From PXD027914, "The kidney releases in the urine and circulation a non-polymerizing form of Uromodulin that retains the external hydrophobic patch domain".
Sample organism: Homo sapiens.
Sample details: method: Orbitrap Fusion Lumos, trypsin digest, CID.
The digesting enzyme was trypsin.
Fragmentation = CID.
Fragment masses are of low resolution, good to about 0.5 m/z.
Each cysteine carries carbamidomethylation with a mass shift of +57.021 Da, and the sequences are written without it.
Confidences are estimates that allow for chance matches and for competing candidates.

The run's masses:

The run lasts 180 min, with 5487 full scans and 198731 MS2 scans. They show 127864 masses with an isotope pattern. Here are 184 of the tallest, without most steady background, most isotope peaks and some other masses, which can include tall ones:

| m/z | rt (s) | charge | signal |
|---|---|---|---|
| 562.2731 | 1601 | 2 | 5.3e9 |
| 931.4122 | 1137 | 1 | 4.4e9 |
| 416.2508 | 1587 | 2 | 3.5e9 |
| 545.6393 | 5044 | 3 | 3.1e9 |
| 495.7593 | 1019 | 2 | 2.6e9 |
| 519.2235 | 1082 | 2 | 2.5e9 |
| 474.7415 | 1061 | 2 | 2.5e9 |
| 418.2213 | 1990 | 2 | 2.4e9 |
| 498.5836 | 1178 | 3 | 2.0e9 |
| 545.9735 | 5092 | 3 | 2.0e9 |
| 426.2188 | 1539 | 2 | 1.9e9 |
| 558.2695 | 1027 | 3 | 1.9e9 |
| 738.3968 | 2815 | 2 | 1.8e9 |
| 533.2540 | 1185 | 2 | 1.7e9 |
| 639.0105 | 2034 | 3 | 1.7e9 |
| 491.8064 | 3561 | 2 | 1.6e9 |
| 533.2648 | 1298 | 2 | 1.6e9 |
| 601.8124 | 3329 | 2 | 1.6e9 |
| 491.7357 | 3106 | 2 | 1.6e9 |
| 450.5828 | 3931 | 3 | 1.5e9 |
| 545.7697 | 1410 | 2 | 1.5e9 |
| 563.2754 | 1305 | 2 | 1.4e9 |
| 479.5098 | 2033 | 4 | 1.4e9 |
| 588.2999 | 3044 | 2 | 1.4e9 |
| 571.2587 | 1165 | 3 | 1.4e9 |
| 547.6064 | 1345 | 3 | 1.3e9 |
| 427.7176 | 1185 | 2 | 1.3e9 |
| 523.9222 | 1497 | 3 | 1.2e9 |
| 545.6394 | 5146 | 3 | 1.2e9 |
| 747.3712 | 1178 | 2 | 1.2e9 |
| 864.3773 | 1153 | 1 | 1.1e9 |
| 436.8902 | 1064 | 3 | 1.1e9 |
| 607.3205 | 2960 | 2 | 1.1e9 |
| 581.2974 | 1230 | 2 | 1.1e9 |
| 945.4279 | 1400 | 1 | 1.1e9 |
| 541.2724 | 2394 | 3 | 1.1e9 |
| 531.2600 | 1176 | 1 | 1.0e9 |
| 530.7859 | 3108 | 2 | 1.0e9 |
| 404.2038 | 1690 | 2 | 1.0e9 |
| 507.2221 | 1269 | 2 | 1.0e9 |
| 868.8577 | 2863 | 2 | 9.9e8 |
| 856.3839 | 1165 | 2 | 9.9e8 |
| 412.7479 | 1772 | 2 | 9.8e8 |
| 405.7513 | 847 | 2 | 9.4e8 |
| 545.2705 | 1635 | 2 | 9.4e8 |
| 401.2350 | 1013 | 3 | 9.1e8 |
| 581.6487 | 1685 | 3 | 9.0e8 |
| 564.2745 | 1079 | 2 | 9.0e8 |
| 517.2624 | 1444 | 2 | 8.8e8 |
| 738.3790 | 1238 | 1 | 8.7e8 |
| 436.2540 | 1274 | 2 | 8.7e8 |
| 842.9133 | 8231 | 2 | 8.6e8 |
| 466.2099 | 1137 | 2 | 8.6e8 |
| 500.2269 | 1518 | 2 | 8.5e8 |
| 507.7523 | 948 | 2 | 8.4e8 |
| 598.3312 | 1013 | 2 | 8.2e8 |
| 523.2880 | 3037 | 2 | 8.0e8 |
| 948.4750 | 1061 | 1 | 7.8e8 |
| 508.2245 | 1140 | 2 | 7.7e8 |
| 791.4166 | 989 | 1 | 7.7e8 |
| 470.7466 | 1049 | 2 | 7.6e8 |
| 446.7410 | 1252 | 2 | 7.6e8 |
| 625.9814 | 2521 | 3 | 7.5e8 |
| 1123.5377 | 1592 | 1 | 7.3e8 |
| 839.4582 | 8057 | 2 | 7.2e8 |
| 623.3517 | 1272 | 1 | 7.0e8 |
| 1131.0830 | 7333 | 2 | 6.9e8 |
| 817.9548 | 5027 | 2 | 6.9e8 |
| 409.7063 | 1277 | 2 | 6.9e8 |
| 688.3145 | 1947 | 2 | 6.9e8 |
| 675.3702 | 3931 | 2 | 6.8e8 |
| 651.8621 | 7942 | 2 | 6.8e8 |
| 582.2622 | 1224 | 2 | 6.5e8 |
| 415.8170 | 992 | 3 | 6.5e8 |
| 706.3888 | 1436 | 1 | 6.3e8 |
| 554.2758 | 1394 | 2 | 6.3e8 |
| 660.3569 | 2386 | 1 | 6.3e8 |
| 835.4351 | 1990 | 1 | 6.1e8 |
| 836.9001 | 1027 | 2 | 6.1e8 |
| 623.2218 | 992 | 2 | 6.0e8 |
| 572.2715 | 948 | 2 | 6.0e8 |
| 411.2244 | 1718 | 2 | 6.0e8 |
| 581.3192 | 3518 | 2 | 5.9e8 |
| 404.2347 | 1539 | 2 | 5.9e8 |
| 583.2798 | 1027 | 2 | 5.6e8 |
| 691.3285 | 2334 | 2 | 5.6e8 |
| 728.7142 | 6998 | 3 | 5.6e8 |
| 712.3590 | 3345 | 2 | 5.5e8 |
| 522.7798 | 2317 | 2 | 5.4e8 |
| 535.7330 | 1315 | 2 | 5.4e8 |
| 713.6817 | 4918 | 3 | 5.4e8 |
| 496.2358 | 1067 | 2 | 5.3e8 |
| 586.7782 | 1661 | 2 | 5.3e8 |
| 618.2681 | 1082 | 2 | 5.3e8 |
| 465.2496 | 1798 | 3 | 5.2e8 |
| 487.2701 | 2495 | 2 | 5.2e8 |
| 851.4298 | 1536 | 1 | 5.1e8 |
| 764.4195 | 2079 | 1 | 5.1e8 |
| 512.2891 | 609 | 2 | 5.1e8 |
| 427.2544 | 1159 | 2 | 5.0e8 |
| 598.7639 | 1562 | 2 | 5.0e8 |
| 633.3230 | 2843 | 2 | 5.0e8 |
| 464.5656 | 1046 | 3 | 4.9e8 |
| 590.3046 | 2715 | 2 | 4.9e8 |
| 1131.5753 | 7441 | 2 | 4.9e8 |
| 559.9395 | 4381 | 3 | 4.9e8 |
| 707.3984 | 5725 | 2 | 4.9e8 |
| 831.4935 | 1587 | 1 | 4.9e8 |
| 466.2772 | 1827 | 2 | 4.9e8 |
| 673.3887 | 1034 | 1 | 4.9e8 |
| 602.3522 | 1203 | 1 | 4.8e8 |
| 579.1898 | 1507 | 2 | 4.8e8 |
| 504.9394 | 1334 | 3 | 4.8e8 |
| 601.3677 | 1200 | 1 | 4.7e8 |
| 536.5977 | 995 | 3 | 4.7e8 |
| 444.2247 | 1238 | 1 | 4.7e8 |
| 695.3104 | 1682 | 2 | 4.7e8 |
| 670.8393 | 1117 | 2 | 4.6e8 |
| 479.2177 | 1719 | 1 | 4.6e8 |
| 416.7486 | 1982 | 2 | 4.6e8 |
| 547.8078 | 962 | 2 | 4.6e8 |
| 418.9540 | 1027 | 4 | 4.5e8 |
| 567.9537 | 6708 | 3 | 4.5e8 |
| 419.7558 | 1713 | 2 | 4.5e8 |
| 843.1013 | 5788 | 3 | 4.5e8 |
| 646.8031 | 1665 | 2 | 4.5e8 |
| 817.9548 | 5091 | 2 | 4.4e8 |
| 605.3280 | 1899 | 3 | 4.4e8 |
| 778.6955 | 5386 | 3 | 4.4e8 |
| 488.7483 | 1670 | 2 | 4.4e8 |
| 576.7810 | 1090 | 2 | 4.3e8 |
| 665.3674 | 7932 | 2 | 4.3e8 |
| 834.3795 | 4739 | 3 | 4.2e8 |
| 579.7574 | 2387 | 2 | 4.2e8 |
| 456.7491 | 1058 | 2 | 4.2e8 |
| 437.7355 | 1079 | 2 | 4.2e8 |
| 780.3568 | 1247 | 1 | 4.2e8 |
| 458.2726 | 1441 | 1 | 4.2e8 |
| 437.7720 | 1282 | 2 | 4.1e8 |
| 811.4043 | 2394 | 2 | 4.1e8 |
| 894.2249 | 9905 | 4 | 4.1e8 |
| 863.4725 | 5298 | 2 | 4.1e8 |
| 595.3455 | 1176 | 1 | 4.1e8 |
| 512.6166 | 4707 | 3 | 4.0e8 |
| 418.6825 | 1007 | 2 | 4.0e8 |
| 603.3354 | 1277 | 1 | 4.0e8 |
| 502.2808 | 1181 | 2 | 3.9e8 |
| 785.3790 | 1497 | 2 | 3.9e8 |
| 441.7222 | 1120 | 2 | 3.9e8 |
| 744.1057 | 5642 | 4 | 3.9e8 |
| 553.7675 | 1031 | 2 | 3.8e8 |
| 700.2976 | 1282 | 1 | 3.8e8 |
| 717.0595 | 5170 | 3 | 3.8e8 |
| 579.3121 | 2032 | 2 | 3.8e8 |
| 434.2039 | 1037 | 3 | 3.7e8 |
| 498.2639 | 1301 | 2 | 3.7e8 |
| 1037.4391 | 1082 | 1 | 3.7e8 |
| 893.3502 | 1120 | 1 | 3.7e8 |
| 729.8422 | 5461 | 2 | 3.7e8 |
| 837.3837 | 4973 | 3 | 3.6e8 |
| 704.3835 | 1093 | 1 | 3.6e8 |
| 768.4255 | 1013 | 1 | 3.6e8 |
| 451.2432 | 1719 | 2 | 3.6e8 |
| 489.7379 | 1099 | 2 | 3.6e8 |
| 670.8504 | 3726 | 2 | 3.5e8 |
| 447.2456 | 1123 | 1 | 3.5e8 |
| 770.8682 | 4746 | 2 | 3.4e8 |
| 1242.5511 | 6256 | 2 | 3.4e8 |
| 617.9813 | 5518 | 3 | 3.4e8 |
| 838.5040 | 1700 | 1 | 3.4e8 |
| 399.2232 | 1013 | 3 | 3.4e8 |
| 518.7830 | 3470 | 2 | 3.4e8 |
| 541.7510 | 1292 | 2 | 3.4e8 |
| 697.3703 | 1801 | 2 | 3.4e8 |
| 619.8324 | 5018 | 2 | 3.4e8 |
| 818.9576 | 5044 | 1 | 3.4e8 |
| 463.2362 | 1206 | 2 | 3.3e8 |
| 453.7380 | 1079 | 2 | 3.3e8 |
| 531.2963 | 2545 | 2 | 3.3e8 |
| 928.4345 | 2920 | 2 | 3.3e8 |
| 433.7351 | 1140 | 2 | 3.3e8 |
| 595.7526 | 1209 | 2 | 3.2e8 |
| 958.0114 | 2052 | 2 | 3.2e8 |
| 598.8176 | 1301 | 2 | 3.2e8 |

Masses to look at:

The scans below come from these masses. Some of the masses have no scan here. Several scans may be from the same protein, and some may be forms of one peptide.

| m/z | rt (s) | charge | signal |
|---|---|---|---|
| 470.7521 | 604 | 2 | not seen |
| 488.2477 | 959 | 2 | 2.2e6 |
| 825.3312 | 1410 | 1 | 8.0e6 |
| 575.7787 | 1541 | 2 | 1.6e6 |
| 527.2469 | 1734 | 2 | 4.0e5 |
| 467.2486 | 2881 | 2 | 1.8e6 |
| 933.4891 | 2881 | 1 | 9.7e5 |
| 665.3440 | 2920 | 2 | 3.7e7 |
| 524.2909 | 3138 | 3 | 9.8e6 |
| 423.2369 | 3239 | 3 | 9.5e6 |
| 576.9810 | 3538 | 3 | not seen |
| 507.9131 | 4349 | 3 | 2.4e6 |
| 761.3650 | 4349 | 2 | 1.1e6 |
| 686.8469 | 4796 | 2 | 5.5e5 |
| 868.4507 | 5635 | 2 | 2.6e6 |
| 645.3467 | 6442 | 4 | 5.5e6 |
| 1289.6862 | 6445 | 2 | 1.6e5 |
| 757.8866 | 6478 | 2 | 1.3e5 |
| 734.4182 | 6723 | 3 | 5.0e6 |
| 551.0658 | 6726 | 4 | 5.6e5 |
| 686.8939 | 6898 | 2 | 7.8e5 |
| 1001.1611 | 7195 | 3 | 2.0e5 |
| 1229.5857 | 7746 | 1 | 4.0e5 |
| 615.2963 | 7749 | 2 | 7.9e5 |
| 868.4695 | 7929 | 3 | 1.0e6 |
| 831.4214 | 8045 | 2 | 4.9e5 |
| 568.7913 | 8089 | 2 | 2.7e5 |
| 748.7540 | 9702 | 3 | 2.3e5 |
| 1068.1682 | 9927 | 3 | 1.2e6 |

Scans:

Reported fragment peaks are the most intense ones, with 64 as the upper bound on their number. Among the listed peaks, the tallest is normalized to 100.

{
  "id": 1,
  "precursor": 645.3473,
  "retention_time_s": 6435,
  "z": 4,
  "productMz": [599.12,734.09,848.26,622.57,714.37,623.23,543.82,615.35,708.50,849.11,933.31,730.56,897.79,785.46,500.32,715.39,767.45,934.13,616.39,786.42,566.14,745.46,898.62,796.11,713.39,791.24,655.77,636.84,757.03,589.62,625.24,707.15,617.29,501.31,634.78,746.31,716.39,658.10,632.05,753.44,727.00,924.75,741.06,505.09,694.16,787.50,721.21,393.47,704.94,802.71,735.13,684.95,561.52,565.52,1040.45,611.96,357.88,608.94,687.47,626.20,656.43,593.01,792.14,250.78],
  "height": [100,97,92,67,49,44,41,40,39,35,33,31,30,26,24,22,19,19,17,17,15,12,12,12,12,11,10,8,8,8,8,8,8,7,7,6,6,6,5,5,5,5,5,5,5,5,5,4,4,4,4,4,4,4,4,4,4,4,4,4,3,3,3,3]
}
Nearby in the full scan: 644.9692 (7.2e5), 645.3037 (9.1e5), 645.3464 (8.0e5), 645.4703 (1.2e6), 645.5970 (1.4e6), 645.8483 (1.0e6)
Peak labels:
848.26 b_16++
622.57 b_18+++
714.37 y_6+
623.23 b_6+
615.35 y_5+
933.31 b_18++
897.79 b_17++
785.46 y_7+
500.32 y_4+
715.39 y_6+ 13C
767.45 y_7-H2O+
616.39 y_5+ 13C
501.31 y_4+ 13C
250.78 y_4++
Proposed sequence: GNNSHILLSALKYPAN(+0.98)VAVDPVER (40%); alternatively GN(+0.98)NSHILLSALKYPANVAVDPVER (5%); alternatively GNN(+0.98)SHILLSALKYPANVAVDPVER (5%)
Source protein: Pro-epidermal growth factor (EGF, P01133), if the peptide is right

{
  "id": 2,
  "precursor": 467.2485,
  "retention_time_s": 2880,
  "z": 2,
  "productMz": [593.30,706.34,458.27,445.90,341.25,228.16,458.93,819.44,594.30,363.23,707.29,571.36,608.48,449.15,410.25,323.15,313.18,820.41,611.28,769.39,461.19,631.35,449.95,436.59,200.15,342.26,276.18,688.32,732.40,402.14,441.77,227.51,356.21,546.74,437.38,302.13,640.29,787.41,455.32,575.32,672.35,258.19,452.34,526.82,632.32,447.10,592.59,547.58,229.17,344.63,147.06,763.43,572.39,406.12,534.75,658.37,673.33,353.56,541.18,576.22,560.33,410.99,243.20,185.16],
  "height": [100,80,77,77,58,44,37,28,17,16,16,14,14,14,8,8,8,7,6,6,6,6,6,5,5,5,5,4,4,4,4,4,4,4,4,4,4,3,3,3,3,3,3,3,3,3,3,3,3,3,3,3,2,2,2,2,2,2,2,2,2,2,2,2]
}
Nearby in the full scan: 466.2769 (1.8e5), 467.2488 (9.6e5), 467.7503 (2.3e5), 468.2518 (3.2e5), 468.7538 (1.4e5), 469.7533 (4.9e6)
Peak labels:
593.30 y_5+
706.34 y_6+
458.27 p-H2O++
341.25 b_3+
228.16 b_2+
819.44 y_7+
594.30 y_5+ 13C
363.23 y_3+
707.29 y_6+ 13C
571.36 b_5+
410.25 y_7++
323.15 b_3-H2O+
313.18 a_3+
820.41 y_7+ 13C
769.39 b_7-H2O+
200.15 a_2+
276.18 y_2+
640.29 b_6-H2O+
787.41 b_7+
575.32 y_5-H2O+
258.19 y_2-H2O+
452.34 b_4-H2O+
147.06 y_1+
572.39 b_5+ 13C
658.37 b_6+
Proposed sequence: (+43.01)-ALLETSEK (85%)
Source protein: Pro-epidermal growth factor (EGF, P01133)

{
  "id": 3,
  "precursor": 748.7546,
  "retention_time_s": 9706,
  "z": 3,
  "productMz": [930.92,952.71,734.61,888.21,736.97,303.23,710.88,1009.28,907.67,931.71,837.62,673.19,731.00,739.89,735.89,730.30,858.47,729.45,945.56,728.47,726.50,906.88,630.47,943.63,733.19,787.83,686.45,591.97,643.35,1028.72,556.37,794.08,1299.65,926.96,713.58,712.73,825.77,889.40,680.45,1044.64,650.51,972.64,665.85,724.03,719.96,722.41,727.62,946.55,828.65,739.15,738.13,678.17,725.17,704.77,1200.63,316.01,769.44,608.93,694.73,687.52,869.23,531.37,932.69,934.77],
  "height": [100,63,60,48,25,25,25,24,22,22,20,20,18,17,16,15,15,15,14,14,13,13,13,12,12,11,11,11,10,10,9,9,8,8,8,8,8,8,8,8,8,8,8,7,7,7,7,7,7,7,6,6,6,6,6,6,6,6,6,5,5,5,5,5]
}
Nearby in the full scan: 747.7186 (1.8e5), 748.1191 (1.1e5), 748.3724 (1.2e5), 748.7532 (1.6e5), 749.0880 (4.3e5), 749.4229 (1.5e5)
Peak labels:
952.71 y_17++
888.21 y_16++
303.23 y_2+
710.88 y_19+++
1009.28 y_18++
837.62 y_15++
673.19 y_18+++
858.47 y_7+
729.45 y_13++
945.56 y_8+
728.47 y_6-NH3+
630.47 y_5+
943.63 y_17-H2O++
591.97 b_11-H2O++
1028.72 b_9+
556.37 b_10-H2O++
794.08 y_14++
1299.65 b_12+
1044.64 y_9+
650.51 b_12++
946.55 y_8+ 13C
828.65 y_15-H2O++
1200.63 b_11+
316.01 y_5++
769.44 b_7-H2O+
608.93 y_11++
531.37 y_4+
Proposed sequence: (+43.01)-ALLETSEKITAVSLDVLDKR (75%)
Source protein: Pro-epidermal growth factor (EGF, P01133), if the peptide is right

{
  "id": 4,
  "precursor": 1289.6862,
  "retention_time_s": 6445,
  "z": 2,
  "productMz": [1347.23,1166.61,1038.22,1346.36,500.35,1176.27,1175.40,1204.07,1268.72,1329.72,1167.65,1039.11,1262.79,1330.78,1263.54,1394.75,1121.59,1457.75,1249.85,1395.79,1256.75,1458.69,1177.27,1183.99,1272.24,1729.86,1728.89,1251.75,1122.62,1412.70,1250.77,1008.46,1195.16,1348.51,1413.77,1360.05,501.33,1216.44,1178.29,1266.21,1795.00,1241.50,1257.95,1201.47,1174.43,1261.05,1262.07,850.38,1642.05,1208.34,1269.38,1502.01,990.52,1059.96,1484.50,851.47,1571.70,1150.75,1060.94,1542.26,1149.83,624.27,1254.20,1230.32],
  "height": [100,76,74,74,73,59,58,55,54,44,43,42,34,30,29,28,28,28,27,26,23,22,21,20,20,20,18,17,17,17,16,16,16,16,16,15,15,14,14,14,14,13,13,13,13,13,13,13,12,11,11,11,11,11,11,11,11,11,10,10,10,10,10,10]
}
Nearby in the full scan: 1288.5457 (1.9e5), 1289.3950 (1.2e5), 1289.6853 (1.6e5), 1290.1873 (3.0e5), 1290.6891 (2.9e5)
Peak labels:
1166.61 y_11+
500.35 y_4+
1204.07 y_22++
1329.72 y_12+
1167.65 y_11+ 13C
1330.78 y_12+ 13C
1394.75 b_13-H2O+
1121.59 b_11+
1457.75 y_13+
1249.85 b_12+
1458.69 y_13+ 13C
1729.86 y_16+ 13C
1728.89 y_16+
1122.62 b_11+ 13C
1412.70 b_13+
1250.77 b_12+ 13C
1008.46 b_10+
1413.77 b_13+ 13C
501.33 y_4+ 13C
850.38 b_8+
1642.05 y_15+
990.52 b_10-H2O+
624.27 b_6+
Proposed sequence: GNN(+0.98)SHILLSALKYPANVAVDPVER (55%); alternatively GN(+0.98)NSHILLSALKYPANVAVDPVER (30%)
Source protein: Pro-epidermal growth factor (EGF, P01133)

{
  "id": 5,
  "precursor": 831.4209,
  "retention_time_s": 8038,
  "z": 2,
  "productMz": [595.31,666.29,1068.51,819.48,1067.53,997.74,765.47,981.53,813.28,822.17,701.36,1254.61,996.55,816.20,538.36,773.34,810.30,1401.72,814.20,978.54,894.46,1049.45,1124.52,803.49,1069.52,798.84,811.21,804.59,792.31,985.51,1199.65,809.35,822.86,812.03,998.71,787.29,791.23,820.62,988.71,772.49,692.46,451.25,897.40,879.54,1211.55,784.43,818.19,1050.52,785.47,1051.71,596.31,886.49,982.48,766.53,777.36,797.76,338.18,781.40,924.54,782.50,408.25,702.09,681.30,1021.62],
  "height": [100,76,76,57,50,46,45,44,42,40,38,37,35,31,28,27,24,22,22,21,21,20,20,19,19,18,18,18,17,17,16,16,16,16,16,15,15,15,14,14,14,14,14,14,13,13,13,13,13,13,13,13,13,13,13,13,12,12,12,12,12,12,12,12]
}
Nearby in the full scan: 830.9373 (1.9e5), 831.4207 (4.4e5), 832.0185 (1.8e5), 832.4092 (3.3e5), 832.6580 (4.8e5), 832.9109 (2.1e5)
Peak labels:
595.31 y_5+
666.29 y_6+
1068.51 y_10+
1067.53 b_9+
765.47 y_7+
981.53 y_9+
822.17 p-H2O++
701.36 y_12++
1254.61 y_11+
996.55 b_8+
538.36 y_4+
1401.72 y_12+
978.54 b_8-H2O+
894.46 y_8+
1049.45 b_9-H2O+
1124.52 b_10+
1069.52 y_10+ 13C
451.25 y_3+
897.40 b_7+
1211.55 b_11+
596.31 y_5+ 13C
982.48 y_9+ 13C
766.53 y_7+ 13C
338.18 y_2+
408.25 b_3+
681.30 b_5+
Proposed sequence: FIFWSSEVAGSLYR (99%)
Source protein: Pro-epidermal growth factor (EGF, P01133)

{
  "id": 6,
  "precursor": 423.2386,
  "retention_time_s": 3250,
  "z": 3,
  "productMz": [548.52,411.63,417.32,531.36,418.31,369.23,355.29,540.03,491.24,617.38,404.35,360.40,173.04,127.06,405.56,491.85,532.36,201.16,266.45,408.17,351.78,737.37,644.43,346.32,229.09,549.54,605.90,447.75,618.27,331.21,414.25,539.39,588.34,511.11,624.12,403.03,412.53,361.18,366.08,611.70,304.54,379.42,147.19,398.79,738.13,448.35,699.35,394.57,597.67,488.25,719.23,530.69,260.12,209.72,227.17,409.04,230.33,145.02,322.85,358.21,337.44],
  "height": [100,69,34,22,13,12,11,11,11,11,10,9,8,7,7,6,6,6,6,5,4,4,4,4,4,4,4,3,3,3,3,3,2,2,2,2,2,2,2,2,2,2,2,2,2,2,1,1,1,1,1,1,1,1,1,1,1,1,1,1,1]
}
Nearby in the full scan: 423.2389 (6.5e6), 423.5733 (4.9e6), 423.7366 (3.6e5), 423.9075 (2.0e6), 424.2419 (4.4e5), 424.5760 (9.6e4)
Peak labels:
548.52 y_10++
417.32 p-H2O+++
531.36 y_5+
418.31 y_4+
369.23 b_7++
491.24 y_9++
404.35 y_11+++
173.04 b_2+
532.36 y_5+ 13C
737.37 b_7+
644.43 y_6+
605.90 y_11++
447.75 y_8++
331.21 y_3+
511.11 b_5+
Proposed sequence: GN(+0.98)NSHILLSALK (90%); alternatively GNN(+0.98)SHILLSALK (5%)
Source protein: Pro-epidermal growth factor (EGF, P01133)

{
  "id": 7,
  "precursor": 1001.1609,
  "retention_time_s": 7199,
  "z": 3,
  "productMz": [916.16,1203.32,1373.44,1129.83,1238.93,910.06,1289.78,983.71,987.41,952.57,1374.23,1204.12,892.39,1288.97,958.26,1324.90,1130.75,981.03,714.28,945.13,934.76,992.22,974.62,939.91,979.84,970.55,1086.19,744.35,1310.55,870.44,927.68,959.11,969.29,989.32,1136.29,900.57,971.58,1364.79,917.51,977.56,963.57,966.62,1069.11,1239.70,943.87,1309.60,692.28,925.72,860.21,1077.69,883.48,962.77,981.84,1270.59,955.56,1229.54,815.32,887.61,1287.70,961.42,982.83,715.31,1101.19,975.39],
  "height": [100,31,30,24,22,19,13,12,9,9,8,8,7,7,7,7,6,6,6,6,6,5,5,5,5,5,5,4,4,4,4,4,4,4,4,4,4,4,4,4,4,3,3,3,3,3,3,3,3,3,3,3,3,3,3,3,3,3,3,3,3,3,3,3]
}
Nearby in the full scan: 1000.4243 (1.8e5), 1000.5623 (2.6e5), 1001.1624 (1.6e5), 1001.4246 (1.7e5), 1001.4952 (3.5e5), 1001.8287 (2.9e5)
Peak labels:
916.16 y_26+++
1203.32 y_22++
1373.44 y_26++
1129.83 y_21++
1238.93 y_23++
952.57 y_27-H2O+++
744.35 b_8+
955.56 y_9+
Proposed sequence: AGQPATAFSQQDLLDGAVLYSHN(+0.98)GSLSPR (40%)
Source protein: Chondroitin sulfate proteoglycan 4 (CSPG4, Q6UVK1), if the peptide is right

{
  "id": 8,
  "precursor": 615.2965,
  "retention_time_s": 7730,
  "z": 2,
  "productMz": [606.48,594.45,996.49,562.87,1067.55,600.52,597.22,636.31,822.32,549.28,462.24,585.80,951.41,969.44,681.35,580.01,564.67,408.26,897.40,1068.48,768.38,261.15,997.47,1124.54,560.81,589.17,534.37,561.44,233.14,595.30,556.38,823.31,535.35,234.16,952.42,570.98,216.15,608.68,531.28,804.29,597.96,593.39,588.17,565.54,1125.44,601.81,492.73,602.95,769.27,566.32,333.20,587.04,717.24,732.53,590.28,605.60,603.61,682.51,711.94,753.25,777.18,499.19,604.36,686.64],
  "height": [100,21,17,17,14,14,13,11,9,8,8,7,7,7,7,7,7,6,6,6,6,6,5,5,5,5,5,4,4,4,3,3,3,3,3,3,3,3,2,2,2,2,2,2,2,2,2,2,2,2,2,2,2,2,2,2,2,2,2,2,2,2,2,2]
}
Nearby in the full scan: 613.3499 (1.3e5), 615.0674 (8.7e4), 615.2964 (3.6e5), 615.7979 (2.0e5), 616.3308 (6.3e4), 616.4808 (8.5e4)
Compared with scan 5, the neutral mass is about 432.25 Da lighter. Shared peaks include scan 5's b_3+, b_5+, b_7+, b_8+, b_9+ and b_10+. Shifted by that mass: scan 5's y_6+ to 234.16 (y_3+ here), y_7+ to 333.20 (y_4+ here), y_8+ to 462.24 (y_5+ here), y_9+ to 549.28 (y_6+ here), y_10+ to 636.31 (y_7+ here).
Peak labels:
606.48 p-H2O++
594.45 b_4+
996.49 b_8+
1067.55 b_9+
636.31 y_7+
822.32 y_8+
549.28 y_6+
462.24 y_5+
951.41 y_9-H2O+
969.44 y_9+
681.35 b_5+
408.26 b_3+
897.40 b_7+
1068.48 b_9+ 13C
768.38 b_6+
261.15 b_2+
997.47 b_8+ 13C
1124.54 b_10+
233.14 a_2+
595.30 b_4+ 13C
823.31 y_8+ 13C
234.16 y_3+
952.42 y_9-H2O+ 13C
216.15 y_3-H2O+
531.28 y_6-H2O+
804.29 y_8-H2O+
1125.44 b_10+ 13C
769.27 b_6+ 13C
333.20 y_4+
682.51 b_5+ 13C
Proposed sequence: FIFWSSEVAGS (99%)
Source protein: Pro-epidermal growth factor (EGF, P01133)

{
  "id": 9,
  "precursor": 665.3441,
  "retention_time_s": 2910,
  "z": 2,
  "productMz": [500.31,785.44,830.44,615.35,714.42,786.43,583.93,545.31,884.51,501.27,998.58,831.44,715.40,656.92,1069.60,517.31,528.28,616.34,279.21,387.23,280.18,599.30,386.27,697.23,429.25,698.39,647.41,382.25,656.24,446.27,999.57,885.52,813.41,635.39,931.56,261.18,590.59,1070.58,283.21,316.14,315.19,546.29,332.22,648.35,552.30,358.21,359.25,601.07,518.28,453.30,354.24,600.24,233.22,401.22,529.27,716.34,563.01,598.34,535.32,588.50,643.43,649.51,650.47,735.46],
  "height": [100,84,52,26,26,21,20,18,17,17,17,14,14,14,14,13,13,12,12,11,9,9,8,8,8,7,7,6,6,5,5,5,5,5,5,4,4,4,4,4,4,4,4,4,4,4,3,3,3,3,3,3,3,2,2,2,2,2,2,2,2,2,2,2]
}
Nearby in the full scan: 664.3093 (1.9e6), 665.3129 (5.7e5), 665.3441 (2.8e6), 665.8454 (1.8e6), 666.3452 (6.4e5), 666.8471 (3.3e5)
Peak labels:
500.31 y_4+
785.44 y_7+
830.44 b_8+
615.35 y_5+
714.42 y_6+
786.43 y_7+ 13C
583.93 y_11++
545.31 b_5+
884.51 y_8+
501.27 y_4+ 13C
998.58 y_9+
831.44 b_8+ 13C
1069.60 y_10+
517.31 a_5+
528.28 b_5-NH3+
599.30 b_6-NH3+
386.27 y_3-NH3+
429.25 b_4-NH3+
446.27 b_4+
999.57 y_9+ 13C
885.52 y_8+ 13C
813.41 b_8-NH3+
261.18 b_2+
1070.58 y_10+ 13C
546.29 b_5+ 13C
332.22 b_3+
600.24 b_6-NH3+ 13C
233.22 a_2+
529.27 b_5-NH3+ 13C
535.32 y_10++
Proposed sequence: YPANVAVDPVER (99%)
Source protein: Pro-epidermal growth factor (EGF, P01133)

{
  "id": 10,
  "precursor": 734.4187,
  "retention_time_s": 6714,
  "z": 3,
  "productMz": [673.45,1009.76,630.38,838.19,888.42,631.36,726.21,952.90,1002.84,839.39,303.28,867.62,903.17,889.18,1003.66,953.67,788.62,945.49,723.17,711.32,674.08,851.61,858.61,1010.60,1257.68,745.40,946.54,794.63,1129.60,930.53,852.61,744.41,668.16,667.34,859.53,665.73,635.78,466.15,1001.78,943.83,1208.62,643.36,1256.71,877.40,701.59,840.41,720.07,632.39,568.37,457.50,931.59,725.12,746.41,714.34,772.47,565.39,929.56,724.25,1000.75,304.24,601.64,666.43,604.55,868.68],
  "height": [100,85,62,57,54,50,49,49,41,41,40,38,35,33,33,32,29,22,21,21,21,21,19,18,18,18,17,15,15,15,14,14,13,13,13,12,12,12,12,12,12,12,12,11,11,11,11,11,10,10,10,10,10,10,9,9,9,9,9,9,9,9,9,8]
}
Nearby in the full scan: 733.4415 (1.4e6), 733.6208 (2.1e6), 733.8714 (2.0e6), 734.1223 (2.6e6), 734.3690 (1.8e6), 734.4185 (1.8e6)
Peak labels:
673.45 y_18+++
630.38 y_5+
888.42 y_16++
952.90 y_17++
303.28 y_2+
945.49 y_8+
858.61 y_7+
745.40 y_6+
946.54 y_8+ 13C
744.41 b_7+
859.53 y_7+ 13C
665.73 y_12++
1256.71 b_12+
720.07 b_14-H2O++
746.41 y_6+ 13C
Proposed sequence: ALLETSEKITAVSLDVLDKR (90%)
Source protein: Pro-epidermal growth factor (EGF, P01133)

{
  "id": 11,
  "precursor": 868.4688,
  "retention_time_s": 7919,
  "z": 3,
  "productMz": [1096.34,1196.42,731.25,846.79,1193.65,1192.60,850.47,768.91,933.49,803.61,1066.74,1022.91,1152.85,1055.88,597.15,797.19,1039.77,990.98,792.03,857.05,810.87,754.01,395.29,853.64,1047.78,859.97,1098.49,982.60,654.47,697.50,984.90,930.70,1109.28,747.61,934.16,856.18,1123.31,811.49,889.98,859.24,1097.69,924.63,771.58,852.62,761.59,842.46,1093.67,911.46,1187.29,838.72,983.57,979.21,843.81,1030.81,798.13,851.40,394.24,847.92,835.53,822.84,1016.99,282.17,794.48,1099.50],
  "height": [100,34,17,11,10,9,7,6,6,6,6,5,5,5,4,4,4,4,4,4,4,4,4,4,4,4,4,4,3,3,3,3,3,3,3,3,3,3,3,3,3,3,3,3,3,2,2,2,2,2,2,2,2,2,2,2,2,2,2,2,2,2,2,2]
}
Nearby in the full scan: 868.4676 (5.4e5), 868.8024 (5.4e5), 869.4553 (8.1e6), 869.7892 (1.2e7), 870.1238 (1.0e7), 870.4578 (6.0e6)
Peak labels:
1096.34 y_21++
1196.42 y_23++
731.25 y_21+++
846.79 y_16++
933.49 y_18++
1152.85 y_22++
990.98 y_19++
395.29 b_4-H2O+
1047.78 y_20++
889.98 y_17++
761.59 y_14++
282.17 b_3-H2O+
Proposed sequence: VLSLPLN(+0.98)SSAVVN(+0.98)CSVHGLPTPALR (90%)
Source protein: Basal cell adhesion molecule (BCAM, P50895)

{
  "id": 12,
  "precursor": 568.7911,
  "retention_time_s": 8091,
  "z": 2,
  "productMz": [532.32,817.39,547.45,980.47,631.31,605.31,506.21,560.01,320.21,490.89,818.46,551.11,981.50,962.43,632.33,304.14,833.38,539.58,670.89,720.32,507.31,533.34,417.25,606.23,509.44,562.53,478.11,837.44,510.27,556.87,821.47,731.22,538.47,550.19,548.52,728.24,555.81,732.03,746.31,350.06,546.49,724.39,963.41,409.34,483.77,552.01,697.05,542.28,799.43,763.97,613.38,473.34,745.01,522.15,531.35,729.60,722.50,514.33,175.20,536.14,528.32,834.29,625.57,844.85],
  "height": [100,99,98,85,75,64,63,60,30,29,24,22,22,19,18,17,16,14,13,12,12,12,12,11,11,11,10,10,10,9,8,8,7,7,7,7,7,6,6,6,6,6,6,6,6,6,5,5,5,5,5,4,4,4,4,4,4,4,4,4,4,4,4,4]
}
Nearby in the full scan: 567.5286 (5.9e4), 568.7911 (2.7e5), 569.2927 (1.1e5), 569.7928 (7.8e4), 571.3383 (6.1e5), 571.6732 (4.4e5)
Peak labels:
532.32 y_4+
817.39 y_6+
980.47 y_7+
631.31 y_5+
605.31 b_4+
506.21 b_3+
560.01 p-H2O++
320.21 b_2+
490.89 y_7++
818.46 y_6+ 13C
981.50 y_7+ 13C
962.43 b_7+
632.33 y_5+ 13C
304.14 y_2+
833.38 b_6+
720.32 b_5+
507.31 b_3+ 13C
533.34 y_4+ 13C
417.25 y_3+
606.23 b_4+ 13C
478.11 a_3+
409.34 y_6++
799.43 y_6-H2O+
613.38 y_5-H2O+
514.33 y_4-H2O+
175.20 y_1+
834.29 b_6+ 13C
Proposed sequence: (+43.01)-IYWVDLER (90%)
Source protein: Pro-epidermal growth factor (EGF, P01133)

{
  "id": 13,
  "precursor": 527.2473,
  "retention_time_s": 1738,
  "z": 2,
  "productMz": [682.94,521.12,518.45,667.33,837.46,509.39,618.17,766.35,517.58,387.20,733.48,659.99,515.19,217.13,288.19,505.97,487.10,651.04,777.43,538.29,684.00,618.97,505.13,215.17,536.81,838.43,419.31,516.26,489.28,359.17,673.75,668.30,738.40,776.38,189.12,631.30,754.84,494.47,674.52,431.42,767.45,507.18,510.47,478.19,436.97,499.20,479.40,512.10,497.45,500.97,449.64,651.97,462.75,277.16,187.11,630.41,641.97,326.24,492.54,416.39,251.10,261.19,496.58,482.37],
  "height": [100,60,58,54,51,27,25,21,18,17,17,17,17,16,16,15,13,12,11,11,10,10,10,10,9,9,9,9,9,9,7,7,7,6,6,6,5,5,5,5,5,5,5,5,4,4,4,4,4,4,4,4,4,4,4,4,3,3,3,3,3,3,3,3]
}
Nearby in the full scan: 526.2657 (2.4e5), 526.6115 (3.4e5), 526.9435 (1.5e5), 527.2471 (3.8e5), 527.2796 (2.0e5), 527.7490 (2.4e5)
Peak labels:
518.45 p-H2O++
667.33 y_5+
837.46 y_7+
766.35 y_6+
387.20 b_4+
217.13 b_2+
288.19 b_3+
538.29 y_4+
838.43 y_7+ 13C
419.31 y_7++
516.26 b_5+
359.17 a_4+
668.30 y_5+ 13C
189.12 a_2+
631.30 b_6+
767.45 y_6+ 13C
Proposed sequence: SEAVEDTFR (98%)
Source protein: Chondroitin sulfate proteoglycan 4 (CSPG4, Q6UVK1)

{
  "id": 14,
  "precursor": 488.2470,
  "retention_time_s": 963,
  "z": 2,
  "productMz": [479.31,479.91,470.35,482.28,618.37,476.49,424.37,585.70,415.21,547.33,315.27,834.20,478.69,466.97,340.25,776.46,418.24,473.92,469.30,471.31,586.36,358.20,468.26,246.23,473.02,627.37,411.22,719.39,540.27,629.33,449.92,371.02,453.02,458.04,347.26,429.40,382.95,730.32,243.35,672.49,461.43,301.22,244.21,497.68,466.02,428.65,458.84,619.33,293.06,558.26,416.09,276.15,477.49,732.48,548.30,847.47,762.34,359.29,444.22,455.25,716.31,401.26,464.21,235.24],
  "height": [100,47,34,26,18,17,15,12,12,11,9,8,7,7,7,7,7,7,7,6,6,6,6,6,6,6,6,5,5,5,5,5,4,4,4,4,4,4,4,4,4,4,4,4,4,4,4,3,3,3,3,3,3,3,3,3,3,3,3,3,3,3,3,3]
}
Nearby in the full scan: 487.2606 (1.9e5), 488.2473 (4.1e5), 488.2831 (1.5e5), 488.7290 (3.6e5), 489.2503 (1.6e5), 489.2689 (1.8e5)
Peak labels:
479.31 p-H2O++
618.37 y_6+
424.37 y_9++
415.21 y_9-H2O++
547.33 y_5+
340.25 b_5-H2O+
776.46 y_8+
418.24 y_4+
358.20 b_5+
246.23 y_2+
411.22 b_6-H2O+
719.39 y_7+
540.27 b_7-H2O+
629.33 b_8+
347.26 y_3+
730.32 b_9+
619.33 y_6+ 13C
558.26 b_7+
548.30 y_5+ 13C
847.47 y_9+
Proposed sequence: GAAGTAEATAR (99%)
Source protein: Basal cell adhesion molecule (BCAM, P50895)

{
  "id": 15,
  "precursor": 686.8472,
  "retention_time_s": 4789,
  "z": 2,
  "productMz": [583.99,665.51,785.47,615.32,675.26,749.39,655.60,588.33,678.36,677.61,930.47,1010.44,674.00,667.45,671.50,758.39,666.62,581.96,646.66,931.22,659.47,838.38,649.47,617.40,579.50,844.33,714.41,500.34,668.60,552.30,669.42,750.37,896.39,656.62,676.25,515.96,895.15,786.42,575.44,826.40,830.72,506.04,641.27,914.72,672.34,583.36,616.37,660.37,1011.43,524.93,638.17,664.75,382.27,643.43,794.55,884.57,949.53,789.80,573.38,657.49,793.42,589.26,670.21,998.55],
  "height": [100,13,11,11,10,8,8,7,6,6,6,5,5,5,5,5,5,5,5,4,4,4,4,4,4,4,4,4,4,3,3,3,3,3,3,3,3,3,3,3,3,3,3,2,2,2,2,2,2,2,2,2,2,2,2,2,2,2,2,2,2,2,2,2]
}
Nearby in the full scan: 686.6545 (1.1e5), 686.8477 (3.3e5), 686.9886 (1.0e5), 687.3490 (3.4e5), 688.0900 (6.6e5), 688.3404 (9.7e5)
Against scan 9, this peptide measures about 43.01 Da heavier. Recurring here: that scan's y_4+, y_5+, y_6+, y_7+ and y_11++. Moved by the same mass: that scan's b_5+ to 588.33.
Peak labels:
583.99 y_11++
785.47 y_7+
615.32 y_5+
588.33 b_5+
758.39 b_7+
659.47 b_6+
714.41 y_6+
500.34 y_4+
786.42 y_7+ 13C
641.27 b_6-H2O+
616.37 y_5+ 13C
660.37 b_6+ 13C
589.26 b_5+ 13C
Proposed sequence: (+43.01)-YPANVAVDPVER (90%)
Source protein: Pro-epidermal growth factor (EGF, P01133)

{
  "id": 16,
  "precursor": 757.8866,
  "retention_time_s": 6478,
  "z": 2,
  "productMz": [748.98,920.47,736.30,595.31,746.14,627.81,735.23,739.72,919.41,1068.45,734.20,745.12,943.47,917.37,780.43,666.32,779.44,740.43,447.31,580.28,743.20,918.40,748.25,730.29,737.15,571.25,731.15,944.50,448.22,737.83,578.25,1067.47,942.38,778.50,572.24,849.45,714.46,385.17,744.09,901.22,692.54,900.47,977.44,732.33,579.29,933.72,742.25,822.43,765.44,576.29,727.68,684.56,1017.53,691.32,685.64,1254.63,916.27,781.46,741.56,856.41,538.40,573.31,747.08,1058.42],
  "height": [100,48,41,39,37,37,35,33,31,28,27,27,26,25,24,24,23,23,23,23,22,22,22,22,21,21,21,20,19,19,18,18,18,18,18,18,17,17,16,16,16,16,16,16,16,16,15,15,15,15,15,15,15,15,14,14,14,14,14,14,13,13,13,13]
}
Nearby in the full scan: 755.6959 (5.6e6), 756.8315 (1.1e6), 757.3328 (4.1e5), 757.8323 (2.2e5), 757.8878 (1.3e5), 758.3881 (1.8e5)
Against scan 5, the neutral mass is about 147.07 Da lighter. Recurring here: that scan's y_4+, y_5+, y_6+, y_7+, y_10+ and y_11+. Moved by the same mass, divided by the ion's charge: that scan's b_8+ to 849.45 (b_7+ here), b_9+ to 920.47 (b_8+ here), b_10+ to 977.44 (b_9+ here), y_12++ to 627.81 (y_11++ here).
Peak labels:
748.98 p-H2O++
920.47 b_8+
595.31 y_5+
627.81 y_11++
1068.45 y_10+
666.32 y_6+
447.31 b_3+
578.25 y_5-NH3+
849.45 b_7+
977.44 b_9+
765.44 y_7+
1254.63 y_11+
538.40 y_4+
Proposed sequence: IFWSSEVAGSLYR (99%)
Source protein: Pro-epidermal growth factor (EGF, P01133)

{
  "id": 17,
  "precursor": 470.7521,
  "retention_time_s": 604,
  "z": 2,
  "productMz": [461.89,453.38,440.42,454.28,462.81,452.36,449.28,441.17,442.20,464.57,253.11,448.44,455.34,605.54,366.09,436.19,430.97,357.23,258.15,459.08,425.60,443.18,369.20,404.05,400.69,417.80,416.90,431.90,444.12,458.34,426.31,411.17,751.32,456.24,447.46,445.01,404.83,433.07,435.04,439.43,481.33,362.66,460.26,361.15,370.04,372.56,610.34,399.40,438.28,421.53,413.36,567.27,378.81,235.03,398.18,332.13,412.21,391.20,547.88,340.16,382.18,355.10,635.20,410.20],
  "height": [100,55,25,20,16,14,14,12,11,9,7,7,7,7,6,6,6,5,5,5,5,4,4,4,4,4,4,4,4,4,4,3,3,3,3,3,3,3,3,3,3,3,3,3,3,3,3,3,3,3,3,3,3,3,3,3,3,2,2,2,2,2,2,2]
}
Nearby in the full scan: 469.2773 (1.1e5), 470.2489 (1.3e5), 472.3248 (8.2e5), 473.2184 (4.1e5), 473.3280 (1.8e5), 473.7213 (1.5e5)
Peak labels: no assignments
Proposed sequence: no reliable match

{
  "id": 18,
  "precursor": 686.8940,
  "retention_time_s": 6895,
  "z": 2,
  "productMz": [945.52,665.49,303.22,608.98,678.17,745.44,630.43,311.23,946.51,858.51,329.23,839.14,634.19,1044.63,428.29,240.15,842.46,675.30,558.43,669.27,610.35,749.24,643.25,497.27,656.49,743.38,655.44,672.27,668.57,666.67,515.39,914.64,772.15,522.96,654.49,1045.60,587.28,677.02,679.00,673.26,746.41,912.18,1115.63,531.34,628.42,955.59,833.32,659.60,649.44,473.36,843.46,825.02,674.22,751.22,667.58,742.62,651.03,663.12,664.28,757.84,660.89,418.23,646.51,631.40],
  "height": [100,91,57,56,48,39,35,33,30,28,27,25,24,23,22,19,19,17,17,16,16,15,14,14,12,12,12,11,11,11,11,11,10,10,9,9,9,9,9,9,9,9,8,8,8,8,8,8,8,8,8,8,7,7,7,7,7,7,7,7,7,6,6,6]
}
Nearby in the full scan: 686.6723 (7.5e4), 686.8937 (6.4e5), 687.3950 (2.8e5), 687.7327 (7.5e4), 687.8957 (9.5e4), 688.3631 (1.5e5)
Compared with scan 10, the neutral mass is about 828.46 Da lighter. Recurring here: scan 10's y_2+, y_5+, y_6+, y_7+ and y_8+. Shifted by that mass: scan 10's b_12+ to 428.29 (b_4+ here).
Peak labels:
945.52 y_8+
303.22 y_2+
608.98 y_11++
678.17 p-H2O++
745.44 y_6+
630.43 y_5+
311.23 b_3-H2O+
946.51 y_8+ 13C
858.51 y_7+
329.23 b_3+
1044.63 y_9+
428.29 b_4+
240.15 b_2-H2O+
842.46 b_8+
558.43 y_10++
610.35 b_6-H2O+
497.27 b_5-H2O+
743.38 b_7+
515.39 b_5+
522.96 y_9++
1045.60 y_9+ 13C
746.41 y_6+ 13C
1115.63 y_10+
531.34 y_4+
628.42 b_6+
955.59 b_9+
473.36 y_8++
843.46 b_8+ 13C
418.23 y_3+
631.40 y_5+ 13C
Proposed sequence: (+43.01)-ITAVSLDVLDKR (85%)
Source protein: Pro-epidermal growth factor (EGF, P01133)

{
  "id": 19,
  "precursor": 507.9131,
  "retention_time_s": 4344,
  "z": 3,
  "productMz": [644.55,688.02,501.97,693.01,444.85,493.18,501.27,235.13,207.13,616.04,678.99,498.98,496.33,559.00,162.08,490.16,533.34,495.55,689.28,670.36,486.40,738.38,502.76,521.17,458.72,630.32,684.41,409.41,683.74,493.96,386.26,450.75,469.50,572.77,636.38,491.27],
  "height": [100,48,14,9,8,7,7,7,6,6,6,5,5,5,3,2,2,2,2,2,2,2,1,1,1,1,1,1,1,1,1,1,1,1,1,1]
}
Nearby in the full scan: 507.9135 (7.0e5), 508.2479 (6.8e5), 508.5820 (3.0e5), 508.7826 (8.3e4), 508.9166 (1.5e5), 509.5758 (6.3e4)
Peak labels:
644.55 y_11++
688.02 y_12++
444.85 y_7++
501.27 y_8++
235.13 b_2+
207.13 a_2+
616.04 y_10++
678.99 y_12-H2O++
559.00 y_9++
533.34 y_4+
Proposed sequence: FSGNDIAFHFNPR (99%)
Source protein: Galectin-9 (LGALS9, O00182) (or a close relative)

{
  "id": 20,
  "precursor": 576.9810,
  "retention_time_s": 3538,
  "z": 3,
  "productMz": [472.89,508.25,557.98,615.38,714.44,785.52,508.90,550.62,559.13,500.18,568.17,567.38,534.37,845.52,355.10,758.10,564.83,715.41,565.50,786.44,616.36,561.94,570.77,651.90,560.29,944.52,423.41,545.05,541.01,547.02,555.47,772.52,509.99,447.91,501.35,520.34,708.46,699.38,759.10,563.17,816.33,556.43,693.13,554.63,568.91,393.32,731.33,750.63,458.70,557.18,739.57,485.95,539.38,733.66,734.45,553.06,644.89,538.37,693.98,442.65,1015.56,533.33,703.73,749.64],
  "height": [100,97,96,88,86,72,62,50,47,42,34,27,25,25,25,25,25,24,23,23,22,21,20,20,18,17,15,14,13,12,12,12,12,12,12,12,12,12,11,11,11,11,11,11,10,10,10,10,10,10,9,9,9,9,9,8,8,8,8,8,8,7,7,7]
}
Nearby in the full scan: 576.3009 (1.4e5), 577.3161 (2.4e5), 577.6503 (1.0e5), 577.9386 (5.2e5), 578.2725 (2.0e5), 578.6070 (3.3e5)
Relative to scan 9, the neutral mass is about 399.25 Da heavier. The peaks in common include that scan's y_5+, y_6+ and y_7+. Moved by the same mass: that scan's b_4+ to 845.52 (b_8+ here), b_5+ to 944.52 (b_9+ here).
Peak labels:
472.89 b_9++
508.25 b_10++
557.98 b_11++
615.38 y_5+
714.44 y_6+
785.52 y_7+
500.18 y_9++ or y_4+
845.52 b_8+
715.41 y_6+ 13C
786.44 y_7+ 13C
616.36 y_5+ 13C
944.52 b_9+
423.41 b_8++
1015.56 b_10+
Proposed sequence: SALKYPANVAVDPVER (90%)
Source protein: Pro-epidermal growth factor (EGF, P01133)

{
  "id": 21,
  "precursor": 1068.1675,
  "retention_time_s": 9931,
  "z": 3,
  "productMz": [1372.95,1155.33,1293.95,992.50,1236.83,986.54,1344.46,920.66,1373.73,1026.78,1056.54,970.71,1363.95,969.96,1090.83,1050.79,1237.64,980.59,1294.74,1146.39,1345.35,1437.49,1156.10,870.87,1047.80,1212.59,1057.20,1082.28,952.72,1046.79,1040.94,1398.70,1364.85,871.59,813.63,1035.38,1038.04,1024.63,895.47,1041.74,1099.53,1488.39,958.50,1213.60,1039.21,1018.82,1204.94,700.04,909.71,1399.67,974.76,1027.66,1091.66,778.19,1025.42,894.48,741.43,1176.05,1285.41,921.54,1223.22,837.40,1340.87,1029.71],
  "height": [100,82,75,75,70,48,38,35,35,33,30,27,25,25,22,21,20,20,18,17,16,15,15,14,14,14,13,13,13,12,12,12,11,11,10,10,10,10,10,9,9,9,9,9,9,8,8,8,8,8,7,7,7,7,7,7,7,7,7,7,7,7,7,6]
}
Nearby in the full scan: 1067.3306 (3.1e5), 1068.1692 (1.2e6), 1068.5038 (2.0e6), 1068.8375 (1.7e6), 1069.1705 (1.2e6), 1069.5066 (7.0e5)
Peak labels:
1372.95 y_24++
1155.33 y_20++
1293.95 y_22++
992.50 y_26+++
1236.83 y_21++
1344.46 y_23++
920.66 y_16++
1026.78 y_18++
969.96 y_17++
1090.83 y_19++
1437.49 y_25++
870.87 y_15++
1212.59 y_9+
1398.70 y_11+
813.63 y_14++
1099.53 y_8+
1213.60 y_9+ 13C
700.04 y_11++
1399.67 y_11+ 13C
778.19 y_13++
894.48 b_8+
837.40 y_6+
Proposed sequence: IDTEGTNYEQLVVDAGVSVIM(+15.99)DFHYNEK (99%)
Source protein: Pro-epidermal growth factor (EGF, P01133)

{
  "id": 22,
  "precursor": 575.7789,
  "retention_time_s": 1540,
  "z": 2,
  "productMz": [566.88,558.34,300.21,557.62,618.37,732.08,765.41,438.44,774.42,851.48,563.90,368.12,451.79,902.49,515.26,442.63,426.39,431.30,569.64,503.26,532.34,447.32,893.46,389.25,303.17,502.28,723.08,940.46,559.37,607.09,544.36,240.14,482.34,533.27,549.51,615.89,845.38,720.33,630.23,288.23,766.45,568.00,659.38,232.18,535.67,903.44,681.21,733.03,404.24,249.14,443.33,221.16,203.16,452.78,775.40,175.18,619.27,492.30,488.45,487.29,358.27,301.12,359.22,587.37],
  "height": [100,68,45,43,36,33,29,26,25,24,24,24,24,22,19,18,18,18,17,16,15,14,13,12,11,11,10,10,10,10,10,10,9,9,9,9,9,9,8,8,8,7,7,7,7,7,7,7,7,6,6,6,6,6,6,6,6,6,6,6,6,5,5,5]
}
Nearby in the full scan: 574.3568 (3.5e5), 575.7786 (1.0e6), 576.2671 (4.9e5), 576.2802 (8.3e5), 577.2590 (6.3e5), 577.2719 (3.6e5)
Peak labels:
566.88 p-H2O++
774.42 y_7+
451.79 y_8++
902.49 y_8+
431.30 y_4+
303.17 y_3+
502.28 y_9++
607.09 b_5+
544.36 y_5+
720.33 b_6+
659.38 y_6+
232.18 y_2+
903.44 y_8+ 13C
249.14 b_2+
221.16 a_2+
775.40 y_7+ 13C
175.18 y_1+
492.30 b_4+
Proposed sequence: FTQDDIQAGR (99%)
Source protein: Chondroitin sulfate proteoglycan 4 (CSPG4, Q6UVK1)

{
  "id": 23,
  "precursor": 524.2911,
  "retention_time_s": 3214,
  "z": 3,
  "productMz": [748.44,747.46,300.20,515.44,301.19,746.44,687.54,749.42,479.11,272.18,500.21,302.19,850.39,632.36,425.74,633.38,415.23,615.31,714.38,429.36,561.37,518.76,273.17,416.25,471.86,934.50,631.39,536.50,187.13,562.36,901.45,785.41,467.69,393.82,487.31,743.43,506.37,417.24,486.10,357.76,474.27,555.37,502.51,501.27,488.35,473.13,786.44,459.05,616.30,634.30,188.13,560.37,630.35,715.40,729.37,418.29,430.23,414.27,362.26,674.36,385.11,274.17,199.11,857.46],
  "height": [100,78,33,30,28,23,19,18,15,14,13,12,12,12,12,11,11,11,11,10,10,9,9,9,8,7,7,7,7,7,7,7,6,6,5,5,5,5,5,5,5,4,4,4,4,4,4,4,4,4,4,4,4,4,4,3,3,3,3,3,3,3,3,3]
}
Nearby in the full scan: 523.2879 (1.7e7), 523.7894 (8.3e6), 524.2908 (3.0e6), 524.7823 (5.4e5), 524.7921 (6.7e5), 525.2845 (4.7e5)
Compared with scan 20, this peptide measures about 158.07 Da lighter. The peaks in common include scan 20's y_5+, y_6+ and y_7+. Shifted by that mass, divided by the ion's charge: that scan's b_8+ to 687.54 (b_6+ here), b_10+ to 857.46 (b_8+ here), b_10++ to 429.36 (b_8++ here), b_11++ to 479.11 (b_9++ here).
Peak labels:
687.54 b_6+
479.11 b_9++
500.21 y_4+
615.31 y_5+
714.38 y_6+
429.36 b_8++
536.50 b_10++
785.41 y_7+
555.37 b_5-H2O+
501.27 y_4+ 13C
616.30 y_5+ 13C
715.40 y_6+ 13C
729.37 y_13++
857.46 b_8+
Proposed sequence: LKYPANVAVDPVER (90%)
Source protein: Pro-epidermal growth factor (EGF, P01133)

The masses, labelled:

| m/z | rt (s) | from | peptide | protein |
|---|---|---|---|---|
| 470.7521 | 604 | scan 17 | no label | - |
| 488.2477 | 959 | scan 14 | GAAGTAEATAR | BCAM |
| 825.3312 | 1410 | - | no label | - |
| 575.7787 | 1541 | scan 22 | FTQDDIQAGR | CSPG4 |
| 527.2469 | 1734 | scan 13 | SEAVEDTFR | CSPG4 |
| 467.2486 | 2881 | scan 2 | (+43.01)-ALLETSEK | EGF |
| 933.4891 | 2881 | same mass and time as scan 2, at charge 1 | (+43.01)-ALLETSEK | EGF |
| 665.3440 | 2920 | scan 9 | YPANVAVDPVER | EGF |
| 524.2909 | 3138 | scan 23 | LKYPANVAVDPVER | EGF |
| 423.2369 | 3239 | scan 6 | GN(+0.98)NSHILLSALK (site uncertain) | EGF |
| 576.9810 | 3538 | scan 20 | SALKYPANVAVDPVER | EGF |
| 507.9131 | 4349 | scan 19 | FSGNDIAFHFNPR | LGALS9 (or a close relative) |
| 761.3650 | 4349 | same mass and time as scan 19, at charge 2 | FSGNDIAFHFNPR | LGALS9 (or a close relative) |
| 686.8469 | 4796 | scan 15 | (+43.01)-YPANVAVDPVER | EGF |
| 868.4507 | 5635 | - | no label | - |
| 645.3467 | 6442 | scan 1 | GNNSHILLSALKYPAN(+0.98)VAVDPVER (only a guess) | EGF, if the peptide is right |
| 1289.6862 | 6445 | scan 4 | GNN(+0.98)SHILLSALKYPANVAVDPVER (site uncertain) | EGF |
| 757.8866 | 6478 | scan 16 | IFWSSEVAGSLYR | EGF |
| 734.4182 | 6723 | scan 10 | ALLETSEKITAVSLDVLDKR | EGF |
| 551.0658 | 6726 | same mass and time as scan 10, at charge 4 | ALLETSEKITAVSLDVLDKR | EGF |
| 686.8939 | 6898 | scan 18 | (+43.01)-ITAVSLDVLDKR | EGF |
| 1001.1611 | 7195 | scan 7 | AGQPATAFSQQDLLDGAVLYSHN(+0.98)GSLSPR (only a guess) | CSPG4, if the peptide is right |
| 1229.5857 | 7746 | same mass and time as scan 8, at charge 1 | FIFWSSEVAGS | EGF |
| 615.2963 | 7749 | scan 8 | FIFWSSEVAGS | EGF |
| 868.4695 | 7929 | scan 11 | VLSLPLN(+0.98)SSAVVN(+0.98)CSVHGLPTPALR | BCAM |
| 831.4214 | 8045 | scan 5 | FIFWSSEVAGSLYR | EGF |
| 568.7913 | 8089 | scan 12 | (+43.01)-IYWVDLER | EGF |
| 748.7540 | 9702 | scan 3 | (+43.01)-ALLETSEKITAVSLDVLDKR (uncertain) | EGF, if the peptide is right |
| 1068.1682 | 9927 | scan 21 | IDTEGTNYEQLVVDAGVSVIM(+15.99)DFHYNEK | EGF |

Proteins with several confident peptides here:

- Scans 2, 4, 5, 6, 8, 9, 10, 12, 15, 16, 18, 20, 21 and 23: 13 peptides of Pro-epidermal growth factor (EGF, P01133). These scans cover residues 59-86, 88-95, 147-184 and 194-213 of its 1207 residues. Scans 1 and 3 may belong here too.
- Scans 11 and 14: 2 peptides of Basal cell adhesion molecule (BCAM, P50895). These scans cover residues 130-140 and 371-395 of its 628 residues.
- Scans 13 and 22: 2 peptides of Chondroitin sulfate proteoglycan 4 (CSPG4, Q6UVK1). These scans cover residues 847-856 and 866-874 of its 2322 residues. Scan 7 may belong here too.